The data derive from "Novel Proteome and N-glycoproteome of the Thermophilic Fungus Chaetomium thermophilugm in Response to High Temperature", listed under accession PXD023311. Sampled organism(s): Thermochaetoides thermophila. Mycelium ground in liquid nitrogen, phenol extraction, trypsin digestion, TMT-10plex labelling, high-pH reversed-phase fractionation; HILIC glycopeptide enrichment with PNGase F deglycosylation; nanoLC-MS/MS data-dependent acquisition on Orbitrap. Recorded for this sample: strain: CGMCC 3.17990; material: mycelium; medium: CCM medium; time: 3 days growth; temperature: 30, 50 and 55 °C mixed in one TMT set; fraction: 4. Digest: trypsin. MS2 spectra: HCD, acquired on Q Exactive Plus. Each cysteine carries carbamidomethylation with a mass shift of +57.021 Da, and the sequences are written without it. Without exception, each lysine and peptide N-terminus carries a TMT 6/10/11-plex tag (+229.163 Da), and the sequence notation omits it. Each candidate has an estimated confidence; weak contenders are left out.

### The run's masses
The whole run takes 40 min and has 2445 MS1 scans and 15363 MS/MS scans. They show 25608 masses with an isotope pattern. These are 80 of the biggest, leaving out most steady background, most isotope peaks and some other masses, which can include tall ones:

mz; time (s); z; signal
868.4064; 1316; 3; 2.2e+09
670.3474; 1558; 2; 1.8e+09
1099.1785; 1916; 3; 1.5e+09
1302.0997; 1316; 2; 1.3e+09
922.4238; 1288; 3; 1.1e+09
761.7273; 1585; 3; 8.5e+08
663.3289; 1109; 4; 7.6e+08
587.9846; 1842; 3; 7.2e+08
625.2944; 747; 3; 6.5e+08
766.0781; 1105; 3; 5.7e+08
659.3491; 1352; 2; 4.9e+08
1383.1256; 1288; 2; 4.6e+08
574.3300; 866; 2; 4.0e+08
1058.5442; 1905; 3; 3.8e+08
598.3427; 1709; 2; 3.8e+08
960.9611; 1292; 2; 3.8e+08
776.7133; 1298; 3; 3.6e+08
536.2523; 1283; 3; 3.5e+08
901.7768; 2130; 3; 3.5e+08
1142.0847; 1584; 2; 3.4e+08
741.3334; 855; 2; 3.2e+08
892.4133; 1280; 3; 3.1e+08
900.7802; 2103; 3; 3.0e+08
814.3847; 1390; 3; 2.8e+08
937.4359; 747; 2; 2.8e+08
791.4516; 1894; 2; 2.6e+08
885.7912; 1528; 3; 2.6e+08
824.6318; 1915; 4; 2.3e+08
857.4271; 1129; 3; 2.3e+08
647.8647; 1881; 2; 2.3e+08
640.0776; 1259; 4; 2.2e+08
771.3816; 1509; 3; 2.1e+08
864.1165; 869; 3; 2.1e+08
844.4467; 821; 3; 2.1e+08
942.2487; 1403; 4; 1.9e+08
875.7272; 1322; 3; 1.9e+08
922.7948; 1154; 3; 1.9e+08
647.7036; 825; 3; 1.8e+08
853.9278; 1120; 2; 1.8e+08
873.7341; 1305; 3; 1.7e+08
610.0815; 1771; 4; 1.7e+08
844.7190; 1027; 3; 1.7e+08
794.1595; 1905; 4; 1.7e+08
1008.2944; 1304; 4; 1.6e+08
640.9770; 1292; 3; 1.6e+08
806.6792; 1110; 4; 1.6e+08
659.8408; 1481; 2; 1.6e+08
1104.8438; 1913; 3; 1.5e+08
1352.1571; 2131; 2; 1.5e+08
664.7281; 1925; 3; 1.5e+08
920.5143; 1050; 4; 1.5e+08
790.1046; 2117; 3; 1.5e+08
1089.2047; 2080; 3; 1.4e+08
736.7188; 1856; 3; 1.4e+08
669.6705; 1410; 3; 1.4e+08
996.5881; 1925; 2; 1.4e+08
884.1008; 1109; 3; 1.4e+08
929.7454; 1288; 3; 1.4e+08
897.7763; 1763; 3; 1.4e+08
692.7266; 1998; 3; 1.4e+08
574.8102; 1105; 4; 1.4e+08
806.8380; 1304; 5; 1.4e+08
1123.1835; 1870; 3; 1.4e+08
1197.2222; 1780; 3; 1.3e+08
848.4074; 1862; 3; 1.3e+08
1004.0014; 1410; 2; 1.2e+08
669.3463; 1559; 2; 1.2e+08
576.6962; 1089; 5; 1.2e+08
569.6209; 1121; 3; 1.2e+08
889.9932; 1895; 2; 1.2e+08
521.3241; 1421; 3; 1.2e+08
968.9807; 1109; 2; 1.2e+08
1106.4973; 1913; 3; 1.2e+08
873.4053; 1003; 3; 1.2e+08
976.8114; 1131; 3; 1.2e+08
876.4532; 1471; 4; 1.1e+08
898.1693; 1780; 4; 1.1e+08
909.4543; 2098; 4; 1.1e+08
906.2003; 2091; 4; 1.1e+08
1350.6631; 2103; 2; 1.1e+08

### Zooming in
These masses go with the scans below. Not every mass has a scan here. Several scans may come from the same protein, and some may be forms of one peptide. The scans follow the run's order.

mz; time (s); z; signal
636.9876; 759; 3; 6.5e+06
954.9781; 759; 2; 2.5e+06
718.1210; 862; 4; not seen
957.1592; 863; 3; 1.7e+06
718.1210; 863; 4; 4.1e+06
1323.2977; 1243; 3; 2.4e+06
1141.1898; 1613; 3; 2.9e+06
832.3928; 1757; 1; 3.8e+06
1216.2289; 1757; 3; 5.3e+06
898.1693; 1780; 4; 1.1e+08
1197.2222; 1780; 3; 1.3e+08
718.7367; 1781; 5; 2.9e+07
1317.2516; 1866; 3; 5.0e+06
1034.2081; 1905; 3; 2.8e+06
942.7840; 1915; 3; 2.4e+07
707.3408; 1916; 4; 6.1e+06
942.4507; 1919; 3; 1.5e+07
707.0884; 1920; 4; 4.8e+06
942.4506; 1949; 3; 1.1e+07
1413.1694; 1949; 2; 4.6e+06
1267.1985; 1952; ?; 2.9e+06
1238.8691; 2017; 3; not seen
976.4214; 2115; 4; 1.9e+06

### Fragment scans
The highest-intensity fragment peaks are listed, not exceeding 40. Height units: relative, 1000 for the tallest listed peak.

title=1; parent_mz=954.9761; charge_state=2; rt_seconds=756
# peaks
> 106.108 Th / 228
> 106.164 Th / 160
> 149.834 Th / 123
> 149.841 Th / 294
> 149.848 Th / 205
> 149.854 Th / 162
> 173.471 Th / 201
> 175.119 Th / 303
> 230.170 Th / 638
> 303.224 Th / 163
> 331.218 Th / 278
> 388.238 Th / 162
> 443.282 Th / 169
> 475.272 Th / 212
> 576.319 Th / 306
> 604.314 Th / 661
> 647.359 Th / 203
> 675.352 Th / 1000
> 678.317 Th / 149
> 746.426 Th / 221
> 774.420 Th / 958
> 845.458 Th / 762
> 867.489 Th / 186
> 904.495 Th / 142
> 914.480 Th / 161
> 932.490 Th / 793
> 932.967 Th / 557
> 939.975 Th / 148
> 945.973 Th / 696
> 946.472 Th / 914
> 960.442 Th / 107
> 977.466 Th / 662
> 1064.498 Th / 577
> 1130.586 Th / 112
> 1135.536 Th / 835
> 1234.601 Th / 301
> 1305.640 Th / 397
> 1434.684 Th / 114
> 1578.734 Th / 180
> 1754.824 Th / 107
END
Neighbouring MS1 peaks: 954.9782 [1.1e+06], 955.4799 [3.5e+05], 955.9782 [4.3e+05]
Assignments: y1 +R at 175.119 | y6 at 678.317 | y9 +PTT at 977.466 | y10 +S at 1064.498 | y11 +A at 1135.536 | y12 +V at 1234.601 | y13 +A at 1305.640 | y14 +E at 1434.684 | y16 +GS at 1578.734 | b1 +T at 331.218 | b2 +G at 388.238 | b3 +S at 475.272 | b4 +E at 604.314 | b5 +A at 675.352 | b6 +V at 774.420 | b7 +A at 845.458 | b8 +S at 932.490 | b10 +PT at 1130.586 | y9-NH3 at 960.442 | b8-H2O at 914.480 | a1 at 303.224 | a4 at 576.319 | a5 at 647.359 | a6 at 746.426 | a8 at 904.495 | prec-H2O++ at 945.973 | prec-NH3++ at 946.472 | cleaved tag at 230.170
Possible peptides:
1. TGSEAVASPTTSTNSNR - 99%

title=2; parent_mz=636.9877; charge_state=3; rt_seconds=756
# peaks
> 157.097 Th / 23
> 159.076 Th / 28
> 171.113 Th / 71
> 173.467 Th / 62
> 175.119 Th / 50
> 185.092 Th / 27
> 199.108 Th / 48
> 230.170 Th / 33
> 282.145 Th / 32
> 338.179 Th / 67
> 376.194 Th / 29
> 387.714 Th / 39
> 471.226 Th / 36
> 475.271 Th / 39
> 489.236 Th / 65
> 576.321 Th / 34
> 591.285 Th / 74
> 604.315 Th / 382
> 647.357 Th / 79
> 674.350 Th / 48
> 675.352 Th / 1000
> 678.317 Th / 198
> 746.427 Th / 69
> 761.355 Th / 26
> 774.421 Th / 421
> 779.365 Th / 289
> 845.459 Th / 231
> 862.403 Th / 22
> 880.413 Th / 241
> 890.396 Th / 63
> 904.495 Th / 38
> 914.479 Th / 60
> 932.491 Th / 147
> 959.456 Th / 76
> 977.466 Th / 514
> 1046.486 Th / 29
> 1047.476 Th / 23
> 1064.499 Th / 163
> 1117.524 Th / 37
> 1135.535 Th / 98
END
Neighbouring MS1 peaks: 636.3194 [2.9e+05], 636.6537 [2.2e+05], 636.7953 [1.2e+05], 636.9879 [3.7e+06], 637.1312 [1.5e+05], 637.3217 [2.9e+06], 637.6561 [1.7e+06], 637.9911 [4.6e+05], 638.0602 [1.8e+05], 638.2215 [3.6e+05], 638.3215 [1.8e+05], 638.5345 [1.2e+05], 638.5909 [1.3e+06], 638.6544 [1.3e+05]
The same neutral mass as scan 1, at another charge and at about the same time. Recurring here: scan 1's b6, b7, b8, y1, y6, y9, y10 and y11.
Assignments: y1 +R at 175.119 | y3 +SN at 376.194 | y5 +TN at 591.285 | y6 +S at 678.317 | y7 +T at 779.365 | y8 +T at 880.413 | y9 +P at 977.466 | y9++ at 489.236 | y10 +S at 1064.499 | y11 +A at 1135.535 | y15++ at 761.355 | b3 +TGS at 475.271 | b4 +E at 604.315 | b5 +A at 675.352 | b6 +V at 774.421 | b7 +A at 845.459 | b8 +S at 932.491 | y8-H2O at 862.403 | y9-H2O at 959.456 | y10-H2O at 1046.486 | y10-NH3 at 1047.476 | y11-H2O at 1117.524 | b8-H2O at 914.479 | a4 at 576.321 | a5 at 647.357 | a6 at 746.427 | a8 at 904.495 | internal SP-CO at 157.097 | internal AS at 159.076 | internal AV at 171.113 | internal SP at 185.092 | internal PT at 199.108 | cleaved tag at 230.170
Possible peptides:
1. TGSEAVASPTTSTNSNR - 99%

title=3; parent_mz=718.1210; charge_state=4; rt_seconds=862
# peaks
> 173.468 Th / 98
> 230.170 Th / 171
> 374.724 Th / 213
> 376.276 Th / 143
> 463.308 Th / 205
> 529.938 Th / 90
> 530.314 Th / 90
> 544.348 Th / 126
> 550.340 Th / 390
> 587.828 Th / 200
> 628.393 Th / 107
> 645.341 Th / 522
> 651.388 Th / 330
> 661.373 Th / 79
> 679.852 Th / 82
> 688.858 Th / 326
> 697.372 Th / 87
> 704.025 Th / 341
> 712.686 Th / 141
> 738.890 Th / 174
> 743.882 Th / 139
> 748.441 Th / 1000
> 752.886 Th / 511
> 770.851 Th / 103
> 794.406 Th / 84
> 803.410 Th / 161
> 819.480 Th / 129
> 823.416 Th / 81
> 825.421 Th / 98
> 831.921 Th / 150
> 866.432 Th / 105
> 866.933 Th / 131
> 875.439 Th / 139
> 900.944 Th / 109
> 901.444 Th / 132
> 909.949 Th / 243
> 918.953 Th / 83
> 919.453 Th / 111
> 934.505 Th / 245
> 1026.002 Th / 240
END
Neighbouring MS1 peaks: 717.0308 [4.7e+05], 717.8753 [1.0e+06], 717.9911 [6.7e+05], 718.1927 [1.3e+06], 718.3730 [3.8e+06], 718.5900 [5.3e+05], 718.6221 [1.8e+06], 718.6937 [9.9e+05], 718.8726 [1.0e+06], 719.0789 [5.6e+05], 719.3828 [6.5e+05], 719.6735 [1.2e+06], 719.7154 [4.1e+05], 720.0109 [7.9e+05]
Assignments: y1 +K at 376.276 | y2 +S at 463.308 | y3 +S at 550.340 | y4 +T at 651.388 | y5 +P at 748.441 | y5++ at 374.724 | y6 +A at 819.480 | y7 +D at 934.505 | b6++ at 530.314 | b7++ +D at 587.828 | b8++ +D at 645.341 | b9++ +S at 688.858 | b10++ +Q at 752.886 | b11++ +T at 803.410 | b12++ +G at 831.921 | b13++ +S at 875.439 | b14++ +S at 918.953 | b16++ +VD at 1026.002 | b9-H2O++ at 679.852 | b10-H2O++ at 743.882 | b11-H2O++ at 794.406 | b12-NH3++ at 823.416 | b13-H2O++ at 866.432 | b14-H2O++ at 909.949 | cleaved tag at 230.170 | b13-H2O++ isotope at 866.933 | b14++ isotope at 919.453
Possible peptides:
1. KSSPSNDDSQTGSSVDAPTSSK - 99%

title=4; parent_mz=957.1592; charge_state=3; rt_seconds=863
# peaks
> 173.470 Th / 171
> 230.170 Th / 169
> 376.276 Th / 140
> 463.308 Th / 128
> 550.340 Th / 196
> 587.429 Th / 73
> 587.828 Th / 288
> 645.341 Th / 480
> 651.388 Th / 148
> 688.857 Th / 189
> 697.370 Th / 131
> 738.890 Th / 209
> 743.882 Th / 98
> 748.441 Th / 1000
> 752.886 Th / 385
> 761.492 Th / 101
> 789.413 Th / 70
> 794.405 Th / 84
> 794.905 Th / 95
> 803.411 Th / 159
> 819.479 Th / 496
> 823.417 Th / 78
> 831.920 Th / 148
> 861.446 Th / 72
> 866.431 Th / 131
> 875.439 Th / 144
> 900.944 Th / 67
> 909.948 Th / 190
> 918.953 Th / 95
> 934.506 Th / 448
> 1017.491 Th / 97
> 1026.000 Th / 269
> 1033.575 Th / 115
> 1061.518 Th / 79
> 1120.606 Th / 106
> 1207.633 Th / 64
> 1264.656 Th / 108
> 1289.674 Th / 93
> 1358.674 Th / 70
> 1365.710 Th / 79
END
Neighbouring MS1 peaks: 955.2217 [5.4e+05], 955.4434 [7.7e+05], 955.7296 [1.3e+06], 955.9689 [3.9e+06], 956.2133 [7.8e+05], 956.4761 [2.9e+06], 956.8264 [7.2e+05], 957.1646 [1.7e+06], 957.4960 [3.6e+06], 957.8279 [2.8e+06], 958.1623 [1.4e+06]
The same neutral mass as scan 3, at another charge and at about the same time. The peaks in common include that scan's b16++, y1, y2, y3, y4, y5, y6 and y7.
Assignments: y1 +K at 376.276 | y2 +S at 463.308 | y3 +S at 550.340 | y4 +T at 651.388 | y5 +P at 748.441 | y6 +A at 819.479 | y7 +D at 934.506 | y8 +V at 1033.575 | y9 +S at 1120.606 | y10 +S at 1207.633 | y11 +G at 1264.656 | y12 +T at 1365.710 | b1 +K at 587.429 | b3 +SS at 761.492 | b7++ at 587.828 | b8 +D at 1289.674 | b8++ at 645.341 | b9++ +S at 688.857 | b10++ +Q at 752.886 | b11++ +T at 803.411 | b12++ +G at 831.920 | b13++ +S at 875.439 | b14++ +S at 918.953 | b16++ +VD at 1026.000 | b17++ +A at 1061.518 | b10-H2O++ at 743.882 | b11-H2O++ at 794.405 | b13-H2O++ at 866.431 | b14-H2O++ at 909.948 | b16-NH3++ at 1017.491 | cleaved tag at 230.170 | b11-H2O++ isotope at 794.905
Possible peptides:
1. KSSPSNDDSQTGSSVDAPTSSK - 99%

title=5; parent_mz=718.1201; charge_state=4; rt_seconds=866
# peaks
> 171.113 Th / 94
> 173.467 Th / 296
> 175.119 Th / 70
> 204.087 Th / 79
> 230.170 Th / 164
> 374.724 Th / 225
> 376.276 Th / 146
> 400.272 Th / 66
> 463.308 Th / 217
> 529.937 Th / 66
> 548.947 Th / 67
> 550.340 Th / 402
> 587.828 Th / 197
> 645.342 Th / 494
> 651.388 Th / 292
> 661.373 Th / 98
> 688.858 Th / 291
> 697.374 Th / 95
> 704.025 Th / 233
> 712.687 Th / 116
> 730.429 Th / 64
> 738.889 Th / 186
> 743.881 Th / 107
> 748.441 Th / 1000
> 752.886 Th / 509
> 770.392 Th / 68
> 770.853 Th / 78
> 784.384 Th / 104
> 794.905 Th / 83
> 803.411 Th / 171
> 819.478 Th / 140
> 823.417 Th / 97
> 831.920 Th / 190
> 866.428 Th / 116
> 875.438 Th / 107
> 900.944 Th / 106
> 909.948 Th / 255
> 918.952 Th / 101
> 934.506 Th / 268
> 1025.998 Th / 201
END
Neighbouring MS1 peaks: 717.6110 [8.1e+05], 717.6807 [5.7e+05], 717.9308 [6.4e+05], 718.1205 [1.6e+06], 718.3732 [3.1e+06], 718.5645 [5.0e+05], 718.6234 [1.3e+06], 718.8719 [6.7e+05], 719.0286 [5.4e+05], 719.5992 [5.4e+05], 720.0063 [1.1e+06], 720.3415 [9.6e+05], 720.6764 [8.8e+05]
The same precursor as scan 3 and at about the same time. Shared peaks include scan 3's y1, y2, y3, y4, y5, y5++, y6 and y7.
Assignments: y1 +K at 376.276 | y2 +S at 463.308 | y3 +S at 550.340 | y4 +T at 651.388 | y5 +P at 748.441 | y5++ at 374.724 | y6 +A at 819.478 | y7 +D at 934.506 | b7++ at 587.828 | b8++ +D at 645.342 | b9++ +S at 688.858 | b10++ +Q at 752.886 | b11++ +T at 803.411 | b12++ +G at 831.920 | b13++ +S at 875.438 | b14++ +S at 918.952 | b16++ +VD at 1025.998 | y5-H2O at 730.429 | b10-H2O++ at 743.881 | b11-NH3++ at 794.905 | b13-H2O++ at 866.428 | b14-H2O++ at 909.948 | cleaved tag at 230.170
Possible peptides:
1. KSSPSNDDSQTGSSVDAPTSSK - 99%

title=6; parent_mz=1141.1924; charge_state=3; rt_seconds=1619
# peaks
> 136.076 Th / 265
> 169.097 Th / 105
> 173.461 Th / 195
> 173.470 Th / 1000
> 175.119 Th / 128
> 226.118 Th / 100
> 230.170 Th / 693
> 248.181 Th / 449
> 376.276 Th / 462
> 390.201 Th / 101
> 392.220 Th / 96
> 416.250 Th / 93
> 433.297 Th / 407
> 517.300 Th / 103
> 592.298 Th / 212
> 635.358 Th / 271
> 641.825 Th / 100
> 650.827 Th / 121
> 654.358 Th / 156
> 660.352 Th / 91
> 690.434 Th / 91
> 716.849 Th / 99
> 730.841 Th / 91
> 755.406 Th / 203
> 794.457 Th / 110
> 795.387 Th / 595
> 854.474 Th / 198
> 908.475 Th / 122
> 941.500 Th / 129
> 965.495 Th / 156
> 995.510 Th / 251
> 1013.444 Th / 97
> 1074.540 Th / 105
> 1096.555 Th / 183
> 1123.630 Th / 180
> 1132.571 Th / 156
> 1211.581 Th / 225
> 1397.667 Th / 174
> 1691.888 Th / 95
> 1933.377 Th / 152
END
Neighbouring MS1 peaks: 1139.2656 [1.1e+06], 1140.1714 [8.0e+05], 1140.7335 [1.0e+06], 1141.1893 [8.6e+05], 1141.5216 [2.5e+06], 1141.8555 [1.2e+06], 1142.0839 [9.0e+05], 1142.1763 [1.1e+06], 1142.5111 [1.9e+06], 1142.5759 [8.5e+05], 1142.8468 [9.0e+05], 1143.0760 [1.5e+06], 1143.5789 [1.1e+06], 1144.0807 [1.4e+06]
Assignments: y1 +K at 376.276 | y2 +G at 433.297 | y4 +SD at 635.358 | y5 +C at 795.387 | y6 +I at 908.475 | y7 +S at 995.510 | y8 +T at 1096.555 | y9 +D at 1211.581 | y10 +W at 1397.667 | b1 +W at 416.250 | b2 +T at 517.300 | b3 +H at 654.358 | b4 +T at 755.406 | b5 +V at 854.474 | b6 +S at 941.500 | b10++ at 650.827 | b11++ +C at 730.841 | b10-H2O++ at 641.825 | imm(Y) at 136.076 | cleaved tag at 230.170
Possible peptides:
1. WTHTVSGSTNCYTGNEWDTSICSDGK - 99%

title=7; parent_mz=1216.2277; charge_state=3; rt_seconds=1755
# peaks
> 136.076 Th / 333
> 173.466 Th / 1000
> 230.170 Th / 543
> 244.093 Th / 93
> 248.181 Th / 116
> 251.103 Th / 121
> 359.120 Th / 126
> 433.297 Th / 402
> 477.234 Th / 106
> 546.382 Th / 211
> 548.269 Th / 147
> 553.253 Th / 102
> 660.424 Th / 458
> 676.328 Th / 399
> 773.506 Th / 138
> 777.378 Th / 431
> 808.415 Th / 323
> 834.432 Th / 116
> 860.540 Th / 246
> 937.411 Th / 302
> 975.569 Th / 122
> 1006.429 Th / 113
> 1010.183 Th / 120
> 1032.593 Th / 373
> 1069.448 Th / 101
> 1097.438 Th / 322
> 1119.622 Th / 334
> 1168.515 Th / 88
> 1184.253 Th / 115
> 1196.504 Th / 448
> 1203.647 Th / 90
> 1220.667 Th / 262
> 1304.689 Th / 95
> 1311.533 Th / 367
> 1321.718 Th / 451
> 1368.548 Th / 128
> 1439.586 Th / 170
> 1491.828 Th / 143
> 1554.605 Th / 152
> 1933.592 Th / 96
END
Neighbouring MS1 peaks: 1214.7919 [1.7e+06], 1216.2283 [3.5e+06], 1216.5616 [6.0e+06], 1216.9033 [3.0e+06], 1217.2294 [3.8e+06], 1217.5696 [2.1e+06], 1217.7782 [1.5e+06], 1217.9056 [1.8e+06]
Assignments: no assignments
Possible peptides: no confident match

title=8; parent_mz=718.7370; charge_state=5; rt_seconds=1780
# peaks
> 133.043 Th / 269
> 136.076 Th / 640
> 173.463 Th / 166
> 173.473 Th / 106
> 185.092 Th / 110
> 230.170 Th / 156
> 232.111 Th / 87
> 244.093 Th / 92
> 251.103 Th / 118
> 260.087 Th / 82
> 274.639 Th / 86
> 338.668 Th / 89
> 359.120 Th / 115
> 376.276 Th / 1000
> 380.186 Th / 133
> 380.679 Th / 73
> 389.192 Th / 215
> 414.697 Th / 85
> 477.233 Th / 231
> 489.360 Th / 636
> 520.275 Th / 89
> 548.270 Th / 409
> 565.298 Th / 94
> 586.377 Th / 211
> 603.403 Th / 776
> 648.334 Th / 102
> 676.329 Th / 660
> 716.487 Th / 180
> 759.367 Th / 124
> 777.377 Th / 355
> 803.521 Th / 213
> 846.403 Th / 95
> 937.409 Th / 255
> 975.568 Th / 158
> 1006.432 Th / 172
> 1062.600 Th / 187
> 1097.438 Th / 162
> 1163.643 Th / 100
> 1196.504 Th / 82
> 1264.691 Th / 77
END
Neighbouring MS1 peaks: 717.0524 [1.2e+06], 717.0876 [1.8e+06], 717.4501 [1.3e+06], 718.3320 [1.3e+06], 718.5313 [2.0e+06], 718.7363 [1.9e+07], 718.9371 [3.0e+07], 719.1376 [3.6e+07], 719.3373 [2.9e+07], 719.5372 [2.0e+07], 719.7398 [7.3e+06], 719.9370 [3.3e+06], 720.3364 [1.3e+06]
Assignments: y1 +K at 376.276 | y2 +L at 489.360 | y3 +N at 603.403 | y4 +L at 716.487 | y5 +S at 803.521 | y7 +GD at 975.568 | y8 +S at 1062.600 | y9 +T at 1163.643 | y10 +T at 1264.691 | b2 +SC at 477.233 | b3 +A at 548.270 | b4 +Q at 676.329 | b5 +T at 777.377 | b6 +C at 937.409 | b7 +C at 1097.438 | b8 +V at 1196.504 | y3-NH3 at 586.377 | b5-H2O at 759.367 | a3 at 520.275 | a4 at 648.334 | internal DGA at 244.093 | internal YS at 251.103 | internal SGD at 260.087 | internal DGAD at 359.120 | imm(C(cam)) at 133.043 | imm(Y) at 136.076 | cleaved tag at 230.170
Possible peptides:
1. SCAQTCCVDGADYSSTYGITTSGDSLNLK - 99%

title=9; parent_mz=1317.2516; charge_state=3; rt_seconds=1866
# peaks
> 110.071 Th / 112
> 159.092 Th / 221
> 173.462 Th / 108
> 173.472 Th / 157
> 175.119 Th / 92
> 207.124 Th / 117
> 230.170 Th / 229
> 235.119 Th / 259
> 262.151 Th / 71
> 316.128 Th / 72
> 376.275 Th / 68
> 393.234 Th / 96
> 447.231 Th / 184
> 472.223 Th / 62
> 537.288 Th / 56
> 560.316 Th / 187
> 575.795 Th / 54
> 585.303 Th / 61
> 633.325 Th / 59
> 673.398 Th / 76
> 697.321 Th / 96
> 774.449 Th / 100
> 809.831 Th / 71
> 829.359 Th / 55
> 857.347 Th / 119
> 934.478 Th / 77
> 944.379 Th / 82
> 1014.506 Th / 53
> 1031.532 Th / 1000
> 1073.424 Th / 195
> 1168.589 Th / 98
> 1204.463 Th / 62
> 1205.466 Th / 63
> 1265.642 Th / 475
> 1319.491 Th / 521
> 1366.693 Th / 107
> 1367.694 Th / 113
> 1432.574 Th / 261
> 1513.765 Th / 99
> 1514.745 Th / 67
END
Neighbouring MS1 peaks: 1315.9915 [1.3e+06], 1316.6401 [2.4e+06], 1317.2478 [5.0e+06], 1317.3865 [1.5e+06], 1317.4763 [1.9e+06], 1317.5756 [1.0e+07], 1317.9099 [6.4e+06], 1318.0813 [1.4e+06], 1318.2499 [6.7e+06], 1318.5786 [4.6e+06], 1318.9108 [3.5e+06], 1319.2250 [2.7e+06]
Assignments: y1 +R at 175.119 | y2 +S at 262.151 | y4 +GQ at 447.231 | y5 +I at 560.316 | y6 +I at 673.398 | y7 +T at 774.449 | y8 +C at 934.478 | y9 +P at 1031.532 | y10 +H at 1168.589 | y11 +P at 1265.642 | y11++ at 633.325 | y12 +T at 1366.693 | y13 +F at 1513.765 | b1 +Y at 393.234 | b3 +GS at 537.288 | b4 +C at 697.321 | b5 +C at 857.347 | b6 +S at 944.379 | b7 +E at 1073.424 | b8 +M at 1204.463 | b9 +D at 1319.491 | b10 +I at 1432.574 | y9-NH3 at 1014.506 | y10-H2O++ at 575.795 | a5 at 829.359 | internal PH-CO at 207.124 | internal PH at 235.119 | internal WE at 316.128 | internal PCTI at 472.223 | internal PCTII at 585.303 | imm(H) at 110.071 | imm(W) at 159.092 | cleaved tag at 230.170 | b8 isotope at 1205.466 | y12 isotope at 1367.694
Possible peptides:
1. YGSCCSEMDIWEANNM(ox)ATAFTPHPCTIIGQSR - 98%

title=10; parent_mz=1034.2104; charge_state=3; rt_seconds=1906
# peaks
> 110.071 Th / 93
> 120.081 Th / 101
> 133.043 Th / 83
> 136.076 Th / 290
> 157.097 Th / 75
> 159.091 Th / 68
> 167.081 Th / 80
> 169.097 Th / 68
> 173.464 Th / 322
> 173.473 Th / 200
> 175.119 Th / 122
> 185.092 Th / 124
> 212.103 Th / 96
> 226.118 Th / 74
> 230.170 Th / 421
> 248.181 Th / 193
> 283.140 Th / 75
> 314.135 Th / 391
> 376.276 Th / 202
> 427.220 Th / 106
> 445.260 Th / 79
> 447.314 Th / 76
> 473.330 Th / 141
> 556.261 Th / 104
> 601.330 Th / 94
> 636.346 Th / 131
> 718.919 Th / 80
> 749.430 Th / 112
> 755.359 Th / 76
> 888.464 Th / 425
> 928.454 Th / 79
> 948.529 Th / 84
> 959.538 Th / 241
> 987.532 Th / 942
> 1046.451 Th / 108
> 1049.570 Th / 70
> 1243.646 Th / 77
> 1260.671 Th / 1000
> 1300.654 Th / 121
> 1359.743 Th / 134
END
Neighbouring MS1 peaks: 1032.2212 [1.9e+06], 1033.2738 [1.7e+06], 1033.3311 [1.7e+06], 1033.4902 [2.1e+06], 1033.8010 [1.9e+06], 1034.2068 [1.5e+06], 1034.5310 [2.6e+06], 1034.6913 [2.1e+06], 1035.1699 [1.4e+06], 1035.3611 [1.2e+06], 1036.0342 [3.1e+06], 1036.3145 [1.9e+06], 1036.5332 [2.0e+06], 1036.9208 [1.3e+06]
Assignments: y1 +R at 175.119 | y5 at 636.346 | y6 +I at 749.430 | y9 +SNV at 1049.570 | y11 +PN at 1260.671 | y12 +V at 1359.743 | y11-NH3 at 1243.646 | imm(F) at 120.081 | imm(C(cam)) at 133.043 | cleaved tag at 230.170
Possible peptides:
1. ACPTTSGVPAEIEAQVPNSNVIFSNIR - 90%

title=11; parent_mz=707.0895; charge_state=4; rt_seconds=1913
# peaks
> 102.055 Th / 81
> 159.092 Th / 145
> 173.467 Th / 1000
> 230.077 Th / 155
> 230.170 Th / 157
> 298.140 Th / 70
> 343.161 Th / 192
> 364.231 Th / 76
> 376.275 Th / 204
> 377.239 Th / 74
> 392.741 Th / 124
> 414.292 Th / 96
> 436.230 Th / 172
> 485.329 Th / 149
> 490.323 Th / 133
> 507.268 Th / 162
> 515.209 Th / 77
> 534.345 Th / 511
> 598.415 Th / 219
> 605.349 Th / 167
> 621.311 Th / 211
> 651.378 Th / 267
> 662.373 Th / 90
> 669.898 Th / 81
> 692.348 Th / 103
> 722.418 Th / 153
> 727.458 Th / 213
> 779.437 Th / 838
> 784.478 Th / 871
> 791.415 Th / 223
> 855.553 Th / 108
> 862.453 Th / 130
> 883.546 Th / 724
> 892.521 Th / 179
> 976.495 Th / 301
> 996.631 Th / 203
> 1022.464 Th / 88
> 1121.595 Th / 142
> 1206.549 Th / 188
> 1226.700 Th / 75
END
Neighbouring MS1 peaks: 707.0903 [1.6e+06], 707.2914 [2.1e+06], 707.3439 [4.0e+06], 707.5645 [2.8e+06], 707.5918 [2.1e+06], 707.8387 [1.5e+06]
Assignments: y4 at 436.230 | y5 +A at 507.268 | y6 +N at 621.311 | y7 +A at 692.348 | y10 +TND at 1022.464 | y12 +PS at 1206.549 | b1 +F at 377.239 | b2 +I at 490.323 | b3 +N(deam) at 605.349 | b4 +G at 662.373 | b5 +E at 791.415 | b6 +A at 862.453 | b7 +N at 976.495 | internal PSTND at 515.209 | imm(E) at 102.055 | imm(W) at 159.092 | cleaved tag at 230.170
Possible peptides:
1. FIN(deam)GEANIENWTPSTNDANAGFGR - 99%

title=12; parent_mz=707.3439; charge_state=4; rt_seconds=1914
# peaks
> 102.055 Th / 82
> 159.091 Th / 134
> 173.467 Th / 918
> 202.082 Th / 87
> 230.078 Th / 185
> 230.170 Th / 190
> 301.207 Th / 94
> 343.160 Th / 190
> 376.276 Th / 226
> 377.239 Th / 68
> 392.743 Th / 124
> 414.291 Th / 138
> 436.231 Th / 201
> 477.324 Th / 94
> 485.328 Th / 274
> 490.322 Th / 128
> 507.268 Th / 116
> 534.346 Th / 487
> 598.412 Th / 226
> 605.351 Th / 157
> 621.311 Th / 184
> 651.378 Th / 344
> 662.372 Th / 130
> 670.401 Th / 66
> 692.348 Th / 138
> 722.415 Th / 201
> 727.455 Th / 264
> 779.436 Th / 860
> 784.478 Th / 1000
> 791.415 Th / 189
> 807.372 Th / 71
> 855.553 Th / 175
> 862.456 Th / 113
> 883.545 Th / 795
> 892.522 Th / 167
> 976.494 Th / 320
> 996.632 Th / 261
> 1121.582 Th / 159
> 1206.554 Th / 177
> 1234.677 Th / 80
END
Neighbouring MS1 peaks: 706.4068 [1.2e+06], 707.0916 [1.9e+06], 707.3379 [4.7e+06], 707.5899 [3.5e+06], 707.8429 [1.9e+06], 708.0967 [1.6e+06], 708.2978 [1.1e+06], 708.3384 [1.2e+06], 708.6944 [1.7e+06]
Assignments: y4 at 436.231 | y5 +A at 507.268 | y6 +N at 621.311 | y7 +A at 692.348 | y8 +D at 807.372 | y12 at 1206.554 | b1 +F at 377.239 | b2 +I at 490.322 | b3 +N(deam) at 605.351 | b4 +G at 662.372 | b5 +E at 791.415 | b6 +A at 862.456 | b7 +N at 976.494 | imm(E) at 102.055 | imm(W) at 159.091 | cleaved tag at 230.170
Possible peptides:
1. FIN(deam)GEANIENWTPSTNDANAGFGR with an M+1 precursor - 90%

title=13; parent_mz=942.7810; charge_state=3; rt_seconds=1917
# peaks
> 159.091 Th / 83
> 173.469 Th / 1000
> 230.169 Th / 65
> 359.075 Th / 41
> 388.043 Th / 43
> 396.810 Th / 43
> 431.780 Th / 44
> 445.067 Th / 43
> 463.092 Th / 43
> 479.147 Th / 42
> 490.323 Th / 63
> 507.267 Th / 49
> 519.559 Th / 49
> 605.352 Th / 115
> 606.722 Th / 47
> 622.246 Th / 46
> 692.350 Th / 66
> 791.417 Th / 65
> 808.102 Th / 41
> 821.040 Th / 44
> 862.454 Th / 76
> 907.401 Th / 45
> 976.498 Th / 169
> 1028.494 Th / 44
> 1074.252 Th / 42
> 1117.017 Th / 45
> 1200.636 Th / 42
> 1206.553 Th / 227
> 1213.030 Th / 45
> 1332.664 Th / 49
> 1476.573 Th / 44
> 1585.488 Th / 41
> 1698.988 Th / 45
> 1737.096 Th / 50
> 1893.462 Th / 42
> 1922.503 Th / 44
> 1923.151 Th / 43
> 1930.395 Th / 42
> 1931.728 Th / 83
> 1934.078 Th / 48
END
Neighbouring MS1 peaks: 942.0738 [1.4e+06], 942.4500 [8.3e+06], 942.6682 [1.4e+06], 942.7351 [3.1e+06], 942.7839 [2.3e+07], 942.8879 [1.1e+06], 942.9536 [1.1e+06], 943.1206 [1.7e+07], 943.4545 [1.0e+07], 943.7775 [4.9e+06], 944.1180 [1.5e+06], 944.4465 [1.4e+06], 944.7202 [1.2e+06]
Assignments: y5 at 507.267 | y7 +AN at 692.350 | y12 at 1206.553 | b2 +FI at 490.323 | b3 +N(deam) at 605.352 | b5 +GE at 791.417 | b6 +A at 862.454 | b7 +N at 976.498 | b10 +IEN at 1332.664 | imm(W) at 159.091 | cleaved tag at 230.169
Possible peptides:
1. FIN(deam)GEANIENWTPSTNDANAGFGR with an M+1 precursor - 85%

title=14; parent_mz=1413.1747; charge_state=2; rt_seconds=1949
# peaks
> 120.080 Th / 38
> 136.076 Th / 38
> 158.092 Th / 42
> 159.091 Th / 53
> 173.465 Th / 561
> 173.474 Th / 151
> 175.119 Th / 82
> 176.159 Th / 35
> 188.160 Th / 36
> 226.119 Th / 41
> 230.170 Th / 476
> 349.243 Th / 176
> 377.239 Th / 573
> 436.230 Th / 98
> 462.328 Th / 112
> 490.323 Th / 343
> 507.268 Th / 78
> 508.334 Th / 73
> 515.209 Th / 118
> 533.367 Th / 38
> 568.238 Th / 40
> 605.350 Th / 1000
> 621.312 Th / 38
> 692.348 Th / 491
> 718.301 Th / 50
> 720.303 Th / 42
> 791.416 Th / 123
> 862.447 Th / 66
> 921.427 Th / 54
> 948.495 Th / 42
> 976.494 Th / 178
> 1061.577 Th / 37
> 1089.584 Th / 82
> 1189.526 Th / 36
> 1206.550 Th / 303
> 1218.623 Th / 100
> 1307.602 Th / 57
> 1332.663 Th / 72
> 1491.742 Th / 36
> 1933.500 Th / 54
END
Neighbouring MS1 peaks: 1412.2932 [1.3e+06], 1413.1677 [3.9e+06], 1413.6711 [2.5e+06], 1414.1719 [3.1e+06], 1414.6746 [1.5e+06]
The same neutral mass as scan 11, in a different charge state. The peaks in common include scan 11's b5, b6, b7, y4, y5, y6, y7 and y12.
Assignments: y1 +R at 175.119 | y4 +GFG at 436.230 | y5 +A at 507.268 | y6 +N at 621.312 | y7 +A at 692.348 | y12 at 1206.550 | y13 +T at 1307.602 | b1 +F at 377.239 | b2 +I at 490.323 | b3 +N(deam) at 605.350 | b5 +GE at 791.416 | b6 +A at 862.447 | b7 +N at 976.494 | b8 +I at 1089.584 | b9 +E at 1218.623 | b10 +N at 1332.663 | y1-NH3 at 158.092 | y12-NH3 at 1189.526 | a1 at 349.243 | a2 at 462.328 | a7 at 948.495 | a8 at 1061.577 | internal PSTND at 515.209 | imm(F) at 120.080 | imm(W) at 159.091 | cleaved tag at 230.170
Possible peptides:
1. FIN(deam)GEANIENWTPSTNDANAGFGR - 99%

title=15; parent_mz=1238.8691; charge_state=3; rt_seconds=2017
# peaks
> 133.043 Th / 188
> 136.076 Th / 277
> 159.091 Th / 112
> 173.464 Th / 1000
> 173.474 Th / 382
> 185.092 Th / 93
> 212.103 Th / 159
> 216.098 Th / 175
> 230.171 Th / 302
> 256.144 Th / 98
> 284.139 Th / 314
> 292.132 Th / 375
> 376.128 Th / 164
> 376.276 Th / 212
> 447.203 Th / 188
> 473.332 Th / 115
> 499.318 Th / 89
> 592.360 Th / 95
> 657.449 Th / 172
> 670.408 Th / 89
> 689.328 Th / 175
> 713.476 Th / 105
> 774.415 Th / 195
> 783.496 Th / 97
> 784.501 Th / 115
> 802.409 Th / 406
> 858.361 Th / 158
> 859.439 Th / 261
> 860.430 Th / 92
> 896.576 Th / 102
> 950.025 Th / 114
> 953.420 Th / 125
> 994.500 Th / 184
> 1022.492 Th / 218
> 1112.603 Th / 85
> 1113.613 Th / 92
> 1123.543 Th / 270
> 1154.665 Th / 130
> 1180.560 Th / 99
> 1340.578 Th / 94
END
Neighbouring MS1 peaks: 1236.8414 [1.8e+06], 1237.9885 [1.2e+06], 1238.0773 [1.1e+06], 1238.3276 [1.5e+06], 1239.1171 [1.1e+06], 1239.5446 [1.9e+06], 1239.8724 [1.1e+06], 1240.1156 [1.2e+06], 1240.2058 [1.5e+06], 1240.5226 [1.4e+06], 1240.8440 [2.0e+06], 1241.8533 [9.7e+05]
Assignments: y2 +CL at 292.132 | y7 at 953.420 | b5 at 689.328 | b6 +I at 802.409 | b7 +G at 859.439 | b8 +Y at 1022.492 | b9 +T at 1123.543 | b10 +G at 1180.560 | b11 +C at 1340.578 | a6 at 774.415 | a8 at 994.500 | internal CTN at 376.128 | internal PWY at 447.203 | imm(C(cam)) at 133.043 | imm(Y) at 136.076 | imm(W) at 159.091 | cleaved tag at 230.171
Possible peptides:
1. GQCGGIGYTGCTNCVAGTTCTELNPWYSQCL - 90%

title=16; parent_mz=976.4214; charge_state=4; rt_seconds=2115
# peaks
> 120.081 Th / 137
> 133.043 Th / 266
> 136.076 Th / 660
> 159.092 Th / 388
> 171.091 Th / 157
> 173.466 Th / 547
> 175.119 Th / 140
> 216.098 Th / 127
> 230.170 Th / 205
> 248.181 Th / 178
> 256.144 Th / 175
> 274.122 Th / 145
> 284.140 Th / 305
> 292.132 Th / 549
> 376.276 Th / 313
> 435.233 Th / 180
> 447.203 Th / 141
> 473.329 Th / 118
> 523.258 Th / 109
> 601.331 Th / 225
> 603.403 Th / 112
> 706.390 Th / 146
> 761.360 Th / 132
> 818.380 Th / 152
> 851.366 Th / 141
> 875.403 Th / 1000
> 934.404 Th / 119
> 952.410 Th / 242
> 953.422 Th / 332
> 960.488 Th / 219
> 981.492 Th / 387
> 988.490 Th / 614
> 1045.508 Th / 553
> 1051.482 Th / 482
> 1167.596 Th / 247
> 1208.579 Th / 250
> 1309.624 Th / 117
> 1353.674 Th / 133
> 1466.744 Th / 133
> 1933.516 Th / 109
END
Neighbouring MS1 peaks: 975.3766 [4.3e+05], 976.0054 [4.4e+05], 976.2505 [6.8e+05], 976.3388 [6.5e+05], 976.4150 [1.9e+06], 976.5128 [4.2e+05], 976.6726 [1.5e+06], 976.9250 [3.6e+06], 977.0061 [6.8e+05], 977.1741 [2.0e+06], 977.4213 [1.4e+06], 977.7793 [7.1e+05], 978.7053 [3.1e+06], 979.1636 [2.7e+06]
Assignments: y2 +CL at 292.132 | y7 at 953.422 | b3 +WGQ at 601.331 | b4 +C at 761.360 | b5 +G at 818.380 | b6 +G at 875.403 | b7 +I at 988.490 | b8 +G at 1045.508 | b9 +Y at 1208.579 | b10 +T at 1309.624 | y2-H2O at 274.122 | a7 at 960.488 | internal TN at 216.098 | internal PW-CO at 256.144 | internal PW at 284.140 | internal PWY at 447.203 | imm(C(cam)) at 133.043 | imm(Y) at 136.076 | imm(W) at 159.092 | cleaved tag at 230.170
Possible peptides:
1. WGQCGGIGYTGCTNCVAGTTCTELN(deam)PWYSQCL with an M+1 precursor - 35%
2. WGQCGGIGYTGCTN(deam)CVAGTTCTELNPWYSQCL with an M+1 precursor - 30%
3. WGQCGGIGYTGCTNCVAGTTCTELNPWYSQCL with an M+2 precursor - 25%
Deamidation and a 13C precursor both add about 1 Da.

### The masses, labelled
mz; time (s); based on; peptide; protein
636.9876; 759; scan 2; TGSEAVASPTTSTNSNR; Putative ADP-ribosylation factor (G0S432)
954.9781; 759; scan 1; TGSEAVASPTTSTNSNR; Putative ADP-ribosylation factor (G0S432)
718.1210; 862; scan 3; KSSPSNDDSQTGSSVDAPTSSK; Putative ADP-ribosylation factor (G0S432)
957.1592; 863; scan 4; KSSPSNDDSQTGSSVDAPTSSK; Putative ADP-ribosylation factor (G0S432)
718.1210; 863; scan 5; KSSPSNDDSQTGSSVDAPTSSK; Putative ADP-ribosylation factor (G0S432)
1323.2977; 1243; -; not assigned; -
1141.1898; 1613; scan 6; WTHTVSGSTNCYTGNEWDTSICSDGK; Glucanase (G0S477)
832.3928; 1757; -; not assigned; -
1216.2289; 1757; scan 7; not assigned; -
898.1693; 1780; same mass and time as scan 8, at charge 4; SCAQTCCVDGADYSSTYGITTSGDSLNLK; Glucanase (G0S477)
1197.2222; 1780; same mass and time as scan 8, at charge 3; SCAQTCCVDGADYSSTYGITTSGDSLNLK; Glucanase (G0S477)
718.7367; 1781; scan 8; SCAQTCCVDGADYSSTYGITTSGDSLNLK; Glucanase (G0S477)
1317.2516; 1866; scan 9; YGSCCSEMDIWEANNM(ox)ATAFTPHPCTIIGQSR; Glucanase (G0S477)
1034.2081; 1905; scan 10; ACPTTSGVPAEIEAQVPNSNVIFSNIR; Glucanase (G0S477)
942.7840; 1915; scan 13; FIN(deam)GEANIENWTPSTNDANAGFGR with an M+1 precursor; Glucanase (G0S477)
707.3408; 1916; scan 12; FIN(deam)GEANIENWTPSTNDANAGFGR with an M+1 precursor; Glucanase (G0S477)
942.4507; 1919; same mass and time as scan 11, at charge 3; FIN(deam)GEANIENWTPSTNDANAGFGR; Glucanase (G0S477)
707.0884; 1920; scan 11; FIN(deam)GEANIENWTPSTNDANAGFGR; Glucanase (G0S477)
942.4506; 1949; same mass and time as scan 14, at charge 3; FIN(deam)GEANIENWTPSTNDANAGFGR; Glucanase (G0S477)
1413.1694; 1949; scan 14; FIN(deam)GEANIENWTPSTNDANAGFGR; Glucanase (G0S477)
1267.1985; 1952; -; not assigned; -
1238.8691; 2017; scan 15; GQCGGIGYTGCTNCVAGTTCTELNPWYSQCL; Glucanase (G0S477)
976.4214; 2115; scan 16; WGQCGGIGYTGCTNCVAGTTCTELN(deam)PWYSQCL with an M+1 precursor (uncertain); Glucanase (G0S477)

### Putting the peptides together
- Scans 1, 2, 3, 4 and 5: 2 peptides of Putative ADP-ribosylation factor (CTHT_0022370, G0S432, Chaetomium thermophilum). These scans cover residues 694-715 and 844-860 of its 1801 residues.
- Scans 6, 8, 9, 10, 11, 12, 13, 14, 15 and 16: 7 peptides of Glucanase (CTHT_0031000, G0S477, Chaetomium thermophilum). These scans cover residues 58-112, 201-256, 418-444 and 499-530 of its 530 residues.